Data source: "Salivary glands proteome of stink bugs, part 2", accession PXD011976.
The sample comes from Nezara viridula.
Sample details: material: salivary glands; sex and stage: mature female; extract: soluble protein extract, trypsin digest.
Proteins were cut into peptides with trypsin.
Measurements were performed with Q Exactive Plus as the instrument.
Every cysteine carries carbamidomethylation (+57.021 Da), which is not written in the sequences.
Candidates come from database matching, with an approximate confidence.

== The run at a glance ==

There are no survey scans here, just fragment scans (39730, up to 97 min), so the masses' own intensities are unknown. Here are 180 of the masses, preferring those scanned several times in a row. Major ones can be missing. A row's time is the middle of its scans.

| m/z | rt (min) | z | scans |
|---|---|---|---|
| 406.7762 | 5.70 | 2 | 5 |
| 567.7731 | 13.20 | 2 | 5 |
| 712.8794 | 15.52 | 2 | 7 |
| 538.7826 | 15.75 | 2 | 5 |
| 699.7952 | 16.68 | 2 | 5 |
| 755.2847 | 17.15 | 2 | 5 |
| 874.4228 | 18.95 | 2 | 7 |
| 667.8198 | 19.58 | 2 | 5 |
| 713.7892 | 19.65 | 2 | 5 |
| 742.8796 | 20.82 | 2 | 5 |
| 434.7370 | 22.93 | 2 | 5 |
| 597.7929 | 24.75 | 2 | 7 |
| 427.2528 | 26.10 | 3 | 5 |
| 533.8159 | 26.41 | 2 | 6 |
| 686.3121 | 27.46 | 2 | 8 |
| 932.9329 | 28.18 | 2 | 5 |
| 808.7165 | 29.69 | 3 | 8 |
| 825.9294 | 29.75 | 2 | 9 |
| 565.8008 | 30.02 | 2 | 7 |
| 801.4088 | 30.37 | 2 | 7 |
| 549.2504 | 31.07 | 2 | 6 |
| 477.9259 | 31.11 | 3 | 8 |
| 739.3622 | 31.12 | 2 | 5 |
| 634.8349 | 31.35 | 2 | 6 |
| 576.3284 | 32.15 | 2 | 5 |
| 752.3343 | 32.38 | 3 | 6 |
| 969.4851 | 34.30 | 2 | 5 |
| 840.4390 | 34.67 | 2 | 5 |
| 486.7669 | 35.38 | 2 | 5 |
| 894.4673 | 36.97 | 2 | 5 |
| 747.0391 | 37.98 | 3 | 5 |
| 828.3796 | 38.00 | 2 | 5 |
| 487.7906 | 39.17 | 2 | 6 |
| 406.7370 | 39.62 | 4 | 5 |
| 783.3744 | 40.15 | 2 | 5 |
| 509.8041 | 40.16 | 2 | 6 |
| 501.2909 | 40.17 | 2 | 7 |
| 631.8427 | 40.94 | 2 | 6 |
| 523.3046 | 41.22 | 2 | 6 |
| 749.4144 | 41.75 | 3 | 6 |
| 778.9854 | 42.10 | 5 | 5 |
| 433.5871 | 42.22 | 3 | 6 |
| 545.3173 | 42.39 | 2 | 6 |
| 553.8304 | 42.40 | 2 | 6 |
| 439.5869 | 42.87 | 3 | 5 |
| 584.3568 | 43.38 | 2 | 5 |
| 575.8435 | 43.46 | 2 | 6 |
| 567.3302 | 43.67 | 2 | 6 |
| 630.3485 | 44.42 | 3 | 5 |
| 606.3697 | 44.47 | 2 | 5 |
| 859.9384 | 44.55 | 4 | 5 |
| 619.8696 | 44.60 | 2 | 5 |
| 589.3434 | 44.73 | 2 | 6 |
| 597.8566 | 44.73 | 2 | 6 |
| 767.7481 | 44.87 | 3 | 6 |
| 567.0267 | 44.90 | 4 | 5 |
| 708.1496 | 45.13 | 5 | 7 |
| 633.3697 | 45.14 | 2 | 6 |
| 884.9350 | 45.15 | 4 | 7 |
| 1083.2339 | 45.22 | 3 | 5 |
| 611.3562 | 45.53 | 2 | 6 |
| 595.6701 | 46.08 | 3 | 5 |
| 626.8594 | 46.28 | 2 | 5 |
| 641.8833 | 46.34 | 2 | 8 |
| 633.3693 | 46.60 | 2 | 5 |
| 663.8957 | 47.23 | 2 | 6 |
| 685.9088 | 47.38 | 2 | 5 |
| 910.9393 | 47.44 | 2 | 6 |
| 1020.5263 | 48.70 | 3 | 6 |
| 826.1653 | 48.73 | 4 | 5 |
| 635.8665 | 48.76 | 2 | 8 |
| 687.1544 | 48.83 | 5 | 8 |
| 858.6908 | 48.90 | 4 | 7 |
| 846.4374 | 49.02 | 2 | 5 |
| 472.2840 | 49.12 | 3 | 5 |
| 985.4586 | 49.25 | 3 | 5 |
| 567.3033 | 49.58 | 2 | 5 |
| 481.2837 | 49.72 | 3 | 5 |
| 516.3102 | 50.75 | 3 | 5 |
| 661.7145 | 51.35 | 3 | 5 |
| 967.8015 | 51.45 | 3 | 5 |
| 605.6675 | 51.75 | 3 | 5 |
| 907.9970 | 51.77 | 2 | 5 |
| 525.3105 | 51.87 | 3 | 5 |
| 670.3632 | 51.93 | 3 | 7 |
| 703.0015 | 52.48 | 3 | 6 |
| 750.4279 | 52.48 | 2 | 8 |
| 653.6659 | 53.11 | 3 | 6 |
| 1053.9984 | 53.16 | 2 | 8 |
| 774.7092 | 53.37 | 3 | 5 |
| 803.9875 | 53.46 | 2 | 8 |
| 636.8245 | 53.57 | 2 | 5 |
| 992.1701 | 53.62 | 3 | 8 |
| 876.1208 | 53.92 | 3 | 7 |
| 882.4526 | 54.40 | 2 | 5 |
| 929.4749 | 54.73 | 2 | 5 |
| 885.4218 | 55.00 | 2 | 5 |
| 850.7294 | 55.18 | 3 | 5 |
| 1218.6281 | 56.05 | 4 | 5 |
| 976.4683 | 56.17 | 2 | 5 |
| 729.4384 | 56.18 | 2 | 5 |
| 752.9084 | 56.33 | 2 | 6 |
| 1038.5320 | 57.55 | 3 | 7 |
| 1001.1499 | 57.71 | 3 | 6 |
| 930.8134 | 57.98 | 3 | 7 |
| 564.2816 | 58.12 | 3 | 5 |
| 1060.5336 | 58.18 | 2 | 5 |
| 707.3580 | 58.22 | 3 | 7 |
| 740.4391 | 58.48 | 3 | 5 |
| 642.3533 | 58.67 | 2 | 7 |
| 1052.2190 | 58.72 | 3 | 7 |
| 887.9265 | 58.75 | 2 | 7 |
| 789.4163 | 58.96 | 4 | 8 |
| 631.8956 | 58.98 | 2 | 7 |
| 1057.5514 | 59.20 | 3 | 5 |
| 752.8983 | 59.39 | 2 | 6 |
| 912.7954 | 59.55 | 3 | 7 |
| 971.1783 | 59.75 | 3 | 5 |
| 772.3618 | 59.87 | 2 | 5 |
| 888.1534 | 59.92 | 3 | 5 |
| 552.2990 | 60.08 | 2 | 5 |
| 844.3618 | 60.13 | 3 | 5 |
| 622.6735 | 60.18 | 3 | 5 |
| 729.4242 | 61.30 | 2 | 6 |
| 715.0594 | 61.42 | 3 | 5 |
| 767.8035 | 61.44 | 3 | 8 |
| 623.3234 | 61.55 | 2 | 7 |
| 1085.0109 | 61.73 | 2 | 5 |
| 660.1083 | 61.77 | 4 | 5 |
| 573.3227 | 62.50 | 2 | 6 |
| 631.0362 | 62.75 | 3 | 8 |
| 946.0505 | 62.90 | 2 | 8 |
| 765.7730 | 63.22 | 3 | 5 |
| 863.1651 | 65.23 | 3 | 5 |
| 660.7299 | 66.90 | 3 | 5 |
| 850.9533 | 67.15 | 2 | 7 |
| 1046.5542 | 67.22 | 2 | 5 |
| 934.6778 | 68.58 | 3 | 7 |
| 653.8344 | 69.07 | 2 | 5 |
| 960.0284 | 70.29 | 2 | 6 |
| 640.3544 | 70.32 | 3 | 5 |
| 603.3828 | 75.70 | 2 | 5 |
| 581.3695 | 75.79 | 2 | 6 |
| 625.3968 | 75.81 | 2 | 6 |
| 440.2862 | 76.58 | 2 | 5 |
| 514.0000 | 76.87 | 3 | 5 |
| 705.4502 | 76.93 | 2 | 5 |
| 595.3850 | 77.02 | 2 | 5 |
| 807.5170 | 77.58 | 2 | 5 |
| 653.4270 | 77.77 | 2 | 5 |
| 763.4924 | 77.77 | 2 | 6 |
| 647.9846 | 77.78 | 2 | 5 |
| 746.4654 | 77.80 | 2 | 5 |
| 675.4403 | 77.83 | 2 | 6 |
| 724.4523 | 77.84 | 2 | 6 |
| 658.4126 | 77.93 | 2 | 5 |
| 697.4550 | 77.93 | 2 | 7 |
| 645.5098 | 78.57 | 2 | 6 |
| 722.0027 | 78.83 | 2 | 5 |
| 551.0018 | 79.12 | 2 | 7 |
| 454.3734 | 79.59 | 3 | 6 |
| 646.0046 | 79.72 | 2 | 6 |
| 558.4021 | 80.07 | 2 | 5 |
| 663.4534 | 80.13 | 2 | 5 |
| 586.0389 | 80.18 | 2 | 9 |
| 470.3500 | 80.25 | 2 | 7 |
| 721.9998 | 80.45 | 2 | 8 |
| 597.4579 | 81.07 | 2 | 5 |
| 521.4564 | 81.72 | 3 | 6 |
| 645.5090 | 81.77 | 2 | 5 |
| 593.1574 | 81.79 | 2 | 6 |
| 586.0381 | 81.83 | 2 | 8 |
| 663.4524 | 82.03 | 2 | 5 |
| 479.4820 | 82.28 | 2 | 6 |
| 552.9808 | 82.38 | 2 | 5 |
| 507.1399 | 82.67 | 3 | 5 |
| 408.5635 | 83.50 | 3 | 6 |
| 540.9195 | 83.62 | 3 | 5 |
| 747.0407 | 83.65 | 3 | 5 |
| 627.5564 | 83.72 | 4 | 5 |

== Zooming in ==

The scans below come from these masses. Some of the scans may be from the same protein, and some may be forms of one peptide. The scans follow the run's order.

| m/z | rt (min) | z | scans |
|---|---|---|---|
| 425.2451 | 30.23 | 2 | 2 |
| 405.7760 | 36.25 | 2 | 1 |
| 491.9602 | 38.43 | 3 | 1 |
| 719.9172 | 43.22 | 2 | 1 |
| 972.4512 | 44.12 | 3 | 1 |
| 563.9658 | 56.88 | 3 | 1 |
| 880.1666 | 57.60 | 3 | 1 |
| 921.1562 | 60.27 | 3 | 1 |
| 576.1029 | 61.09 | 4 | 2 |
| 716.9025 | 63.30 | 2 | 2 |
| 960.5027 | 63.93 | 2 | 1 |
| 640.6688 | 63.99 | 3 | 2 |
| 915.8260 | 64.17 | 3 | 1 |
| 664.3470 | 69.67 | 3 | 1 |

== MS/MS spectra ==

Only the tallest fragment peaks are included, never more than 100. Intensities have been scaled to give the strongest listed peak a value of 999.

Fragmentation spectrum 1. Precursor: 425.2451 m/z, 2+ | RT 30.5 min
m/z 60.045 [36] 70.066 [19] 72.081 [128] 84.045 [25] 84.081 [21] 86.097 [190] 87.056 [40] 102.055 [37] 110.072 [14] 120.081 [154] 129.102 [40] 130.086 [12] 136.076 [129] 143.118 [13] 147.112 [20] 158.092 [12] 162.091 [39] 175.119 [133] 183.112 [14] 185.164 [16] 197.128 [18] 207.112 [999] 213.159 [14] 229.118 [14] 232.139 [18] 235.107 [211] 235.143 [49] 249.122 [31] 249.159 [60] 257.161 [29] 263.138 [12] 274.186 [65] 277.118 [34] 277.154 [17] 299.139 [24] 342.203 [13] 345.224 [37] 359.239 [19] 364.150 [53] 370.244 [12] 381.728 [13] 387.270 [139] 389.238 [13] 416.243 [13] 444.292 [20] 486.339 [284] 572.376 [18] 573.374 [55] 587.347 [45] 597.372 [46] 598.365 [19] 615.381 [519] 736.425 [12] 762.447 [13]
Matched peaks:
- 60.045: a1
- 72.081: imm V
- 84.045: imm E-H2O
- 86.097: imm L/I
- 102.055: imm E
- 120.081: imm F
- 158.092: y1-NH3
- 175.119: y1
- 185.164: int. VL-CO
- 207.112: a2
- 213.159: int. VL
- 229.118: int. EV
- 235.107: b2
- 249.122: int. FE-CO
- 257.161: y2-NH3
- 274.186: y2
- 277.118: int. FE
- 342.203: int. EVL
- 364.150: b3
- 370.244: y3-NH3
- 381.728: y6++
- 387.270: y3
- 416.243: precursor-H2O++
- 486.339: y4
- 597.372: y5-H2O
- 615.381: y5
- 762.447: y6
Peptide call: SFEVLVR (0.99)
Source protein: Cytoplasmic aconitate hydratase (NEZAVI_LOCUS1734, A0A9P0H2T1)

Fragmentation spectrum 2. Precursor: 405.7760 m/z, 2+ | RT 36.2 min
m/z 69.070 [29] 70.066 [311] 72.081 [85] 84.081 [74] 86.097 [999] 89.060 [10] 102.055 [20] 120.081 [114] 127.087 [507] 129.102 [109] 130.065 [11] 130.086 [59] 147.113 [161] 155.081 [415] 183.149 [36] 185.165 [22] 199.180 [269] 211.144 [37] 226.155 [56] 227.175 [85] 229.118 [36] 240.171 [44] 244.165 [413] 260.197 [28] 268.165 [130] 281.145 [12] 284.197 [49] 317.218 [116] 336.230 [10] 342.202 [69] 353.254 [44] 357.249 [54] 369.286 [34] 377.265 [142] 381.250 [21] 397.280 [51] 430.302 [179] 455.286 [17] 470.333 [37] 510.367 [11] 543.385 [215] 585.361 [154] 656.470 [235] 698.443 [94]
Matched peaks:
- 70.066: imm P
- 84.081: imm K-NH3
- 86.097: imm L/I
- 127.087: a2
- 129.102: y1-H2O
- 130.086: y1-NH3
- 147.113: y1
- 155.081: b2
- 183.149: int. PL-CO
- 211.144: int. PL
- 240.171: a3
- 260.197: y2
- 268.165: b3
- 284.197: int. LLG
- 317.218: y3
- 353.254: a4
- 377.265: y7++
- 381.250: b4
- 397.280: int. LLLG
- 430.302: y4
- 543.385: y5
- 656.470: y6
Peptide call: GPLLLGIK (0.99)
Source protein: Cytoplasmic aconitate hydratase (NEZAVI_LOCUS1734, A0A9P0H2T1)
Likely also present: ILDILPK [z=2] - b2 227.175, y2 244.165, b3 342.202, y3 357.249, b4 455.286, y4 470.333, y5 585.361, y6 698.443

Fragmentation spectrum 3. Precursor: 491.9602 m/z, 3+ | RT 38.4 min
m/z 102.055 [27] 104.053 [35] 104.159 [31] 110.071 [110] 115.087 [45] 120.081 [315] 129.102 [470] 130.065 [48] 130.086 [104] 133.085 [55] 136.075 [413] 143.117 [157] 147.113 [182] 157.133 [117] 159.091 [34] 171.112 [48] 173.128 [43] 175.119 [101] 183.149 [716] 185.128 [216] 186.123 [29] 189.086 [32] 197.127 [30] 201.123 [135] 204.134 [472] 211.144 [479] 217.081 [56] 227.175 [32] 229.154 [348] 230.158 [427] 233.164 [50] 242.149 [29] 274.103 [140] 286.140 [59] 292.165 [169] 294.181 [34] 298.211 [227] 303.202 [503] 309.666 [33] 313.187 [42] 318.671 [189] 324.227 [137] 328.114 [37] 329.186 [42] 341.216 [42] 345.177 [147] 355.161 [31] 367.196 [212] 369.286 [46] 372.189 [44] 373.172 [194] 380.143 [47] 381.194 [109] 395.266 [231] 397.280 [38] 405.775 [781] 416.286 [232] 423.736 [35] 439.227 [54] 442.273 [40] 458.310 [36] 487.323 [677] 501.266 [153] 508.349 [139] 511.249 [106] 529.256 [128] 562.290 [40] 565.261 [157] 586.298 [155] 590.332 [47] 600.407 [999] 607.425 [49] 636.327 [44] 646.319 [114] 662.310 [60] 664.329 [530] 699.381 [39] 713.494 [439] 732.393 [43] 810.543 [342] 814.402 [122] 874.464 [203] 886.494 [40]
Matched peaks:
- 102.055: imm E
- 129.102: y1-H2O
- 130.086: y1-NH3
- 136.075: imm Y
- 147.113: y1
- 157.133: int. IA-CO
- 183.149: int. PL-CO
- 185.128: int. IA
- 186.123: y2-H2O
- 189.086: int. SE-CO
- 197.127: int. VP
- 204.134: y2
- 211.144: int. PL
- 217.081: int. SE
- 227.175: int. LI
- 274.103: int. SEG
- 286.140: int. EGV
- 292.165: b2
- 298.211: int. LIA
- 303.202: y3
- 324.227: int. PLI
- 341.216: int. AIVG
- 345.177: int. KSE
- 372.189: b7-H2O++
- 373.172: int. SEGV
- 381.194: b7++
- 395.266: int. PLIA
- 397.280: int. IAIV
- 405.775: y8++
- 416.286: y4
- 487.323: y5
- 508.349: int. PLIAI
- 565.261: b5
- 600.407: y6
- 646.319: b6-H2O
- 664.329: b6
- 713.494: y7
- 810.543: y8
- 874.464: b8
Peptide call: YKSEGVPLIAIVGK (0.99)
Source protein: Cytoplasmic aconitate hydratase (NEZAVI_LOCUS1734, A0A9P0H2T1)

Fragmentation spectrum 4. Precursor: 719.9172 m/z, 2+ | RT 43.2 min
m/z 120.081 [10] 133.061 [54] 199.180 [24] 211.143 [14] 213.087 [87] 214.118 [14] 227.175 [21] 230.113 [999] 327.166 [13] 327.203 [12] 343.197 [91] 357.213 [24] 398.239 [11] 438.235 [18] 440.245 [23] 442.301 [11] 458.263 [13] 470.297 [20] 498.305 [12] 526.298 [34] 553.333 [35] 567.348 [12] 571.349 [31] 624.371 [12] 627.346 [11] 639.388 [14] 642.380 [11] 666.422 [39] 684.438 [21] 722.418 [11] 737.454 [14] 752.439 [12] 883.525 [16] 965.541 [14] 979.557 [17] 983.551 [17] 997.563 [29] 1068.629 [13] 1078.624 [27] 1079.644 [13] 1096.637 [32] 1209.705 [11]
Matched peaks:
- 133.061: y1
- 199.180: a2
- 211.143: int. LP
- 213.087: y2-NH3
- 214.118: int. GGV
- 227.175: b2
- 230.113: y2
- 327.203: int. GGVL
- 343.197: y3
- 357.213: int. LSGV
- 442.301: a5
- 470.297: b5
- 553.333: b6-H2O
- 571.349: b6
- 666.422: b7-H2O
- 737.454: b8-H2O
- 883.525: b9
- 979.557: b11-H2O
- 997.563: b11
- 1078.624: b12-H2O
- 1096.637: b12
Peptide call: LLSGVTIAQGGVLPN (0.99)
Source protein: Histone H2A (NEZAVI_LOCUS2974, A0A9P0EBW1)

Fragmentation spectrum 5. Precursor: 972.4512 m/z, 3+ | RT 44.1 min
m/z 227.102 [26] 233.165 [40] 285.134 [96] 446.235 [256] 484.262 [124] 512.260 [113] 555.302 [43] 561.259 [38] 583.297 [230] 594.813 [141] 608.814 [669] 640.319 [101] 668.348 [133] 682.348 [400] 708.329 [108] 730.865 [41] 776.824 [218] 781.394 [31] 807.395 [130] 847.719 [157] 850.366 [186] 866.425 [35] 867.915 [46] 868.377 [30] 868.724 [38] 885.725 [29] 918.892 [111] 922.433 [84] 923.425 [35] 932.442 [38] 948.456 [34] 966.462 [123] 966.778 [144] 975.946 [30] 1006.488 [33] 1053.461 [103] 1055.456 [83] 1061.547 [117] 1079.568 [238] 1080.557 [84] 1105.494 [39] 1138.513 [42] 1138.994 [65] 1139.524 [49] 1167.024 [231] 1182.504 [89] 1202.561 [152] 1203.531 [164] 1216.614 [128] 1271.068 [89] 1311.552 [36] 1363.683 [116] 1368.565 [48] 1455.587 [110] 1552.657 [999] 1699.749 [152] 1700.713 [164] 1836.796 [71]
Matched peaks:
- 233.165: a2
- 285.134: int. HF
- 446.235: y4
- 484.262: a4
- 512.260: b4
- 555.302: a5
- 561.259: y5
- 583.297: b5
- 608.814: b11++
- 640.319: b6
- 682.348: b12++
- 708.329: y6
- 730.865: b13++
- 776.824: y14++
- 807.395: y7
- 847.719: y23+++
- 850.366: y15++
- 885.725: y24+++
- 918.892: y16++
- 922.433: y8
- 923.425: b17-NH3++
- 948.456: b9-H2O
- 966.462: b9
- 966.778: precursor-NH3+++
- 1053.461: y9
- 1061.547: b10-H2O
- 1079.568: b10
- 1138.513: y20++
- 1167.024: y21++
- 1182.504: y10
- 1202.561: y22++
- 1216.614: b11
- 1271.068: b23++
- 1311.552: y11
- 1363.683: b12
- 1368.565: y12
- 1455.587: y13
- 1552.657: y14
- 1699.749: y15
- 1836.796: y16
Peptide call: FLNHAGPQTIHFPSGEEMDVFDAAER (0.99)
Source protein: Cytoplasmic aconitate hydratase (NEZAVI_LOCUS1734, A0A9P0H2T1)

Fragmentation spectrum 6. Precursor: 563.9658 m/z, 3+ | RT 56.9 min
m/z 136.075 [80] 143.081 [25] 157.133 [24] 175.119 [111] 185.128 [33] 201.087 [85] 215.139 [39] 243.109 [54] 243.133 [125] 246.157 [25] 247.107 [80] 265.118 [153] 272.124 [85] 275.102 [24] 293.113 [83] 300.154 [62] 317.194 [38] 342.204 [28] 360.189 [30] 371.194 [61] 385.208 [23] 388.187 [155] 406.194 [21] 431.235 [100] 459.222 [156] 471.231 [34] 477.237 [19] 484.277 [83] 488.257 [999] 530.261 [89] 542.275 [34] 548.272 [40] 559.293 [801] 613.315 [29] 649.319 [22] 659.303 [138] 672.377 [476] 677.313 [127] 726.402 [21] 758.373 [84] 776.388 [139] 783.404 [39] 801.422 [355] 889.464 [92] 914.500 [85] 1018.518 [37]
Matched peaks:
- 136.075: imm Y
- 143.081: int. AA
- 157.133: int. LA-CO
- 175.119: y1
- 185.128: int. LA
- 201.087: int. AE
- 215.139: int. LE-CO
- 243.109: int. AGN
- 243.133: int. LE
- 246.157: y2
- 265.118: a2
- 272.124: int. AAE
- 275.102: b2-H2O
- 293.113: b2
- 300.154: int. AEV
- 317.194: y3
- 342.204: int. EVL
- 371.194: int. AAEV
- 385.208: int. LAAE
- 388.187: b3-H2O
- 406.194: b3
- 431.235: y4
- 459.222: b4-H2O
- 471.231: y5-NH3
- 477.237: b4
- 488.257: y5
- 530.261: b5-H2O
- 542.275: y6-NH3
- 548.272: b5
- 559.293: y6
- 649.319: a6
- 659.303: b6-H2O
- 672.377: y7
- 677.313: b6
- 758.373: b7-H2O
- 776.388: b7
- 783.404: y8-H2O
- 801.422: y8
- 889.464: b8
- 914.500: y9
- 1018.518: b9
Peptide call: EYLAAEVLELAGNAAR (0.99)
Source protein: Histone H2A (NEZAVI_LOCUS2974, A0A9P0EBW1)

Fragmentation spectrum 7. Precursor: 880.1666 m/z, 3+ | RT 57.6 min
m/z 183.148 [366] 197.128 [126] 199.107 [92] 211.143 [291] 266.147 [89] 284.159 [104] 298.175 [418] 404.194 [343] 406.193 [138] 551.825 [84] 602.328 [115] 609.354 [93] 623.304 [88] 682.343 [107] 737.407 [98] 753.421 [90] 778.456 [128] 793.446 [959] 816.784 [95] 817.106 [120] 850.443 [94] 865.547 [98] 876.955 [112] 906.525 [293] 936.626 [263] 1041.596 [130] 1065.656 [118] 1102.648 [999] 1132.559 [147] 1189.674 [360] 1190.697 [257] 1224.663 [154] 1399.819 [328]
Matched peaks:
- 183.148: int. PL-CO
- 197.128: int. PV
- 199.107: int. TP
- 211.143: int. PL
- 266.147: int. SPV-H2O
- 284.159: int. SPV
- 298.175: int. PLS
- 551.825: y10++
- 609.354: y5
- 623.304: b6-NH3
- 753.421: b7
- 793.446: y7
- 850.443: b8-NH3
- 906.525: y8
- 1102.648: y10
- 1189.674: y11
- 1399.819: y13
Peptide call: AIINNNLNLGTTPLSPVLPSTTLFK (0.90)
Source protein: Serine/threonine-protein phosphatase 4 regulatory subunit 3 (NEZAVI_LOCUS9867, A0A9P0HE40)

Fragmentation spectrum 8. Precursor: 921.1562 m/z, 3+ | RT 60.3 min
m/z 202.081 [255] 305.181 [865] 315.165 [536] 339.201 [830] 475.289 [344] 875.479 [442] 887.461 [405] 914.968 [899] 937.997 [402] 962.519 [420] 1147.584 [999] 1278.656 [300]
Matched peaks:
- 202.081: b2
- 305.181: y3
- 315.165: b3
- 339.201: int. PLQ
- 475.289: y5
- 875.479: y9
- 887.461: b9
- 937.997: y18++
- 962.519: y10
- 1147.584: y12
Peptide call: SNLVGM(ox)GIVPLQFLEGQSAESLGLTGK (0.90)
Source protein: Cytoplasmic aconitate hydratase (NEZAVI_LOCUS1734, A0A9P0H2T1)

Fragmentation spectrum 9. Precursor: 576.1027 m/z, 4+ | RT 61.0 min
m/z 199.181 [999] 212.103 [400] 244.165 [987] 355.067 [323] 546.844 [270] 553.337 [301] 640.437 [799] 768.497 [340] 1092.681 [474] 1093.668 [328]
Matched peaks:
- 199.181: a2
- 212.103: int. PN
- 244.165: y2
- 546.844: y10++
- 553.337: b6-H2O
- 640.437: y6
- 768.497: y7
- 1092.681: y10
Peptide call: LLSGVTIAQGGVLPNIQAVLLPK (0.60); else anything else (0.40)
Source protein: Histone H2A (NEZAVI_LOCUS2974, A0A9P0EBW1), if the peptide is right

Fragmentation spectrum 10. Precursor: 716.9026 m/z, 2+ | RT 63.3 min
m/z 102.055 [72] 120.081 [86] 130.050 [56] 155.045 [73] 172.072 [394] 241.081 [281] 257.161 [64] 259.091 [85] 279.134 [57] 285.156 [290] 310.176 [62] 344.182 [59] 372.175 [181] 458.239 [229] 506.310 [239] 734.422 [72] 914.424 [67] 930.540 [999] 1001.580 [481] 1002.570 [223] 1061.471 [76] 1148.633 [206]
Matched peaks:
- 120.081: imm F
- 155.045: b2-NH3
- 172.072: b2
- 257.161: a3
- 285.156: b3
- 506.310: y4
- 734.422: y6
- 930.540: y8
- 1001.580: y9
Peptide call: GNLFAPVIDAFIR (0.99)
Source protein: Serine/threonine-protein phosphatase 4 regulatory subunit 3 (NEZAVI_LOCUS9867, A0A9P0HE40)

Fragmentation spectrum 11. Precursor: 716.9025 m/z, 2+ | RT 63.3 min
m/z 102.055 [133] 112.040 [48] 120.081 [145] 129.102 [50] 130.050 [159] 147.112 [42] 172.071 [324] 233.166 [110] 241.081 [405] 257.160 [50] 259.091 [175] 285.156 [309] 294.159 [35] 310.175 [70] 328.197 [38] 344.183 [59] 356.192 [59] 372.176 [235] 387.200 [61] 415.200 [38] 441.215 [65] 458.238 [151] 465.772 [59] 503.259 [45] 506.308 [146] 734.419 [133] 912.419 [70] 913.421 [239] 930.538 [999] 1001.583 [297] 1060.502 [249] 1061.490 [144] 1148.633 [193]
Same precursor as scan 10 and at about the same time. The peaks in common include that scan's b2, b3, y4, y6, y8 and y9.
Matched peaks:
- 120.081: imm F
- 172.071: b2
- 257.160: a3
- 285.156: b3
- 415.200: b4-NH3
- 465.772: y8++
- 503.259: b5
- 506.308: y4
- 734.419: y6
- 930.538: y8
- 1001.583: y9
Peptide call: GNLFAPVIDAFIR (0.99)
Source protein: Serine/threonine-protein phosphatase 4 regulatory subunit 3 (NEZAVI_LOCUS9867, A0A9P0HE40)

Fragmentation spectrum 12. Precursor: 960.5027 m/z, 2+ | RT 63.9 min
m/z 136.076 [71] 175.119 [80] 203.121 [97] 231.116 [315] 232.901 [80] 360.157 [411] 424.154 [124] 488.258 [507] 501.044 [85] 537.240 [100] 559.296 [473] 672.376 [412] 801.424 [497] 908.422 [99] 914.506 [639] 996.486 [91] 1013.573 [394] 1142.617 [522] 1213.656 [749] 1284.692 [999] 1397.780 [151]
Compared with scan 6, the neutral mass is about 230.12 Da heavier. The peaks in common include scan 6's y1, y5, y6, y7, y8 and y9.
Matched peaks:
- 136.076: imm Y
- 175.119: y1
- 203.121: a2
- 231.116: b2
- 360.157: b3
- 424.154: int. MEY
- 488.258: y5
- 537.240: int. MEYL
- 559.296: y6
- 672.376: y7
- 801.424: y8
- 914.506: y9
- 1013.573: y10
- 1142.617: y11
- 1213.656: y12
- 1284.692: y13
- 1397.780: y14
Peptide call: VMEYLAAEVLELAGNAAR (0.99)
Source protein: Histone H2A (NEZAVI_LOCUS2974, A0A9P0EBW1)

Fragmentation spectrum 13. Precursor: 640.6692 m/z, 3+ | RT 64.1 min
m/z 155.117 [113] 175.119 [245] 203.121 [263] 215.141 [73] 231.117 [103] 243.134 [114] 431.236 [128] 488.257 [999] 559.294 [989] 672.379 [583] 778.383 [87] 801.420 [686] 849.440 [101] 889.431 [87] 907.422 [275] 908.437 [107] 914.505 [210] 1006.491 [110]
Same neutral mass as scan 12, in a different charge state and at about the same time. The peaks in common include scan 12's b2, y1, y5, y6, y7, y8 and y9.
Matched peaks:
- 175.119: y1
- 203.121: a2
- 215.141: int. LE-CO
- 231.117: b2
- 243.134: int. LE
- 431.236: y4
- 488.257: y5
- 559.294: y6
- 672.379: y7
- 778.383: b7
- 801.420: y8
- 907.422: b8
- 914.505: y9
- 1006.491: b9
Peptide call: VMEYLAAEVLELAGNAAR (0.99)
Source protein: Histone H2A (NEZAVI_LOCUS2974, A0A9P0EBW1)

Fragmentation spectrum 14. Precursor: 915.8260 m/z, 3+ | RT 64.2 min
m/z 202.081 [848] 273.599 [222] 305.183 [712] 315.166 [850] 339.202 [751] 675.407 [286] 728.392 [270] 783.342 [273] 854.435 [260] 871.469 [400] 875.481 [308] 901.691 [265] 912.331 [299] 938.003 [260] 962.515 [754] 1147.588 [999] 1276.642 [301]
Relative to scan 8, the neutral mass is about 15.99 Da lighter. Recurring here: scan 8's b2, b3, y3, y9, y10, y12 and y18++. Moved by the same mass: that scan's b9 to 871.469.
Matched peaks:
- 202.081: b2
- 305.183: y3
- 315.166: b3
- 339.202: int. PLQ
- 675.407: y7
- 854.435: b9-NH3
- 871.469: b9
- 875.481: y9
- 938.003: y18++
- 962.515: y10
- 1147.588: y12
- 1276.642: y13
Peptide call: SNLVGMGIVPLQFLEGQSAESLGLTGK (0.90)
Source protein: Cytoplasmic aconitate hydratase (NEZAVI_LOCUS1734, A0A9P0H2T1)

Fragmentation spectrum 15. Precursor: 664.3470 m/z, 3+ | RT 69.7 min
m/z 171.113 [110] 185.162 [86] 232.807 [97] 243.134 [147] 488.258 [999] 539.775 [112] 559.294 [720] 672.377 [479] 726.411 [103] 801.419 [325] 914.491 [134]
Relative to scan 12, this peptide measures about 71.03 Da heavier. Recurring here: scan 12's y5, y6, y7 and y8.
Matched peaks:
- 171.113: b2
- 243.134: int. LE
- 488.258: y5
- 559.294: y6
- 672.377: y7
- 801.419: y8
Peptide call: AVMEYLAAEVLELAGNAAR (0.90)
Source protein: Histone H2A (NEZAVI_LOCUS2974, A0A9P0EBW1)

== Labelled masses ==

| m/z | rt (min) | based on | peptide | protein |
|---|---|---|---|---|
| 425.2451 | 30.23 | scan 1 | SFEVLVR | Cytoplasmic aconitate hydratase (A0A9P0H2T1) |
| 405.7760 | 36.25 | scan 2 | GPLLLGIK | Cytoplasmic aconitate hydratase (A0A9P0H2T1) |
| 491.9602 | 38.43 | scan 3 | YKSEGVPLIAIVGK | Cytoplasmic aconitate hydratase (A0A9P0H2T1) |
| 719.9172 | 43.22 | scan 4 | LLSGVTIAQGGVLPN | Histone H2A (A0A9P0EBW1) |
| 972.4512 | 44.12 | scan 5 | FLNHAGPQTIHFPSGEEMDVFDAAER | Cytoplasmic aconitate hydratase (A0A9P0H2T1) |
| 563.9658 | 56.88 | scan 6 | EYLAAEVLELAGNAAR | Histone H2A (A0A9P0EBW1) |
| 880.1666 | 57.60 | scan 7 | AIINNNLNLGTTPLSPVLPSTTLFK | Serine/threonine-protein phosphatase 4 regulatory subunit 3 (A0A9P0HE40) |
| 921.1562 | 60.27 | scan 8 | SNLVGM(ox)GIVPLQFLEGQSAESLGLTGK | Cytoplasmic aconitate hydratase (A0A9P0H2T1) |
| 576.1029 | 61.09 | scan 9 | LLSGVTIAQGGVLPNIQAVLLPK (uncertain) | Histone H2A (A0A9P0EBW1), if the peptide is right |
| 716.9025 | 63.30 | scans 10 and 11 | GNLFAPVIDAFIR | Serine/threonine-protein phosphatase 4 regulatory subunit 3 (A0A9P0HE40) |
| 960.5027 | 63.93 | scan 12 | VMEYLAAEVLELAGNAAR | Histone H2A (A0A9P0EBW1) |
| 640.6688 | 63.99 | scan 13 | VMEYLAAEVLELAGNAAR | Histone H2A (A0A9P0EBW1) |
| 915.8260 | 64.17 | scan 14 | SNLVGMGIVPLQFLEGQSAESLGLTGK | Cytoplasmic aconitate hydratase (A0A9P0H2T1) |
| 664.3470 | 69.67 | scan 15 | AVMEYLAAEVLELAGNAAR | Histone H2A (A0A9P0EBW1) |

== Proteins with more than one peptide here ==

- Scans 1, 2, 3, 5, 8 and 14: 5 peptides of Cytoplasmic aconitate hydratase (NEZAVI_LOCUS1734, A0A9P0H2T1). These scans cover residues 735-774, 788-795, 808-834 and 860-866 of its 891 residues.
- Scans 4, 6, 12, 13 and 15: 4 peptides of Histone H2A (NEZAVI_LOCUS2974, A0A9P0EBW1). These scans cover residues 53-71 and 96-110 of its 124 residues. Scan 9 may belong here too.
- Scans 7, 10 and 11: 2 peptides of Serine/threonine-protein phosphatase 4 regulatory subunit 3 (NEZAVI_LOCUS9867, A0A9P0HE40). These scans cover residues 580-592 and 743-767 of its 797 residues.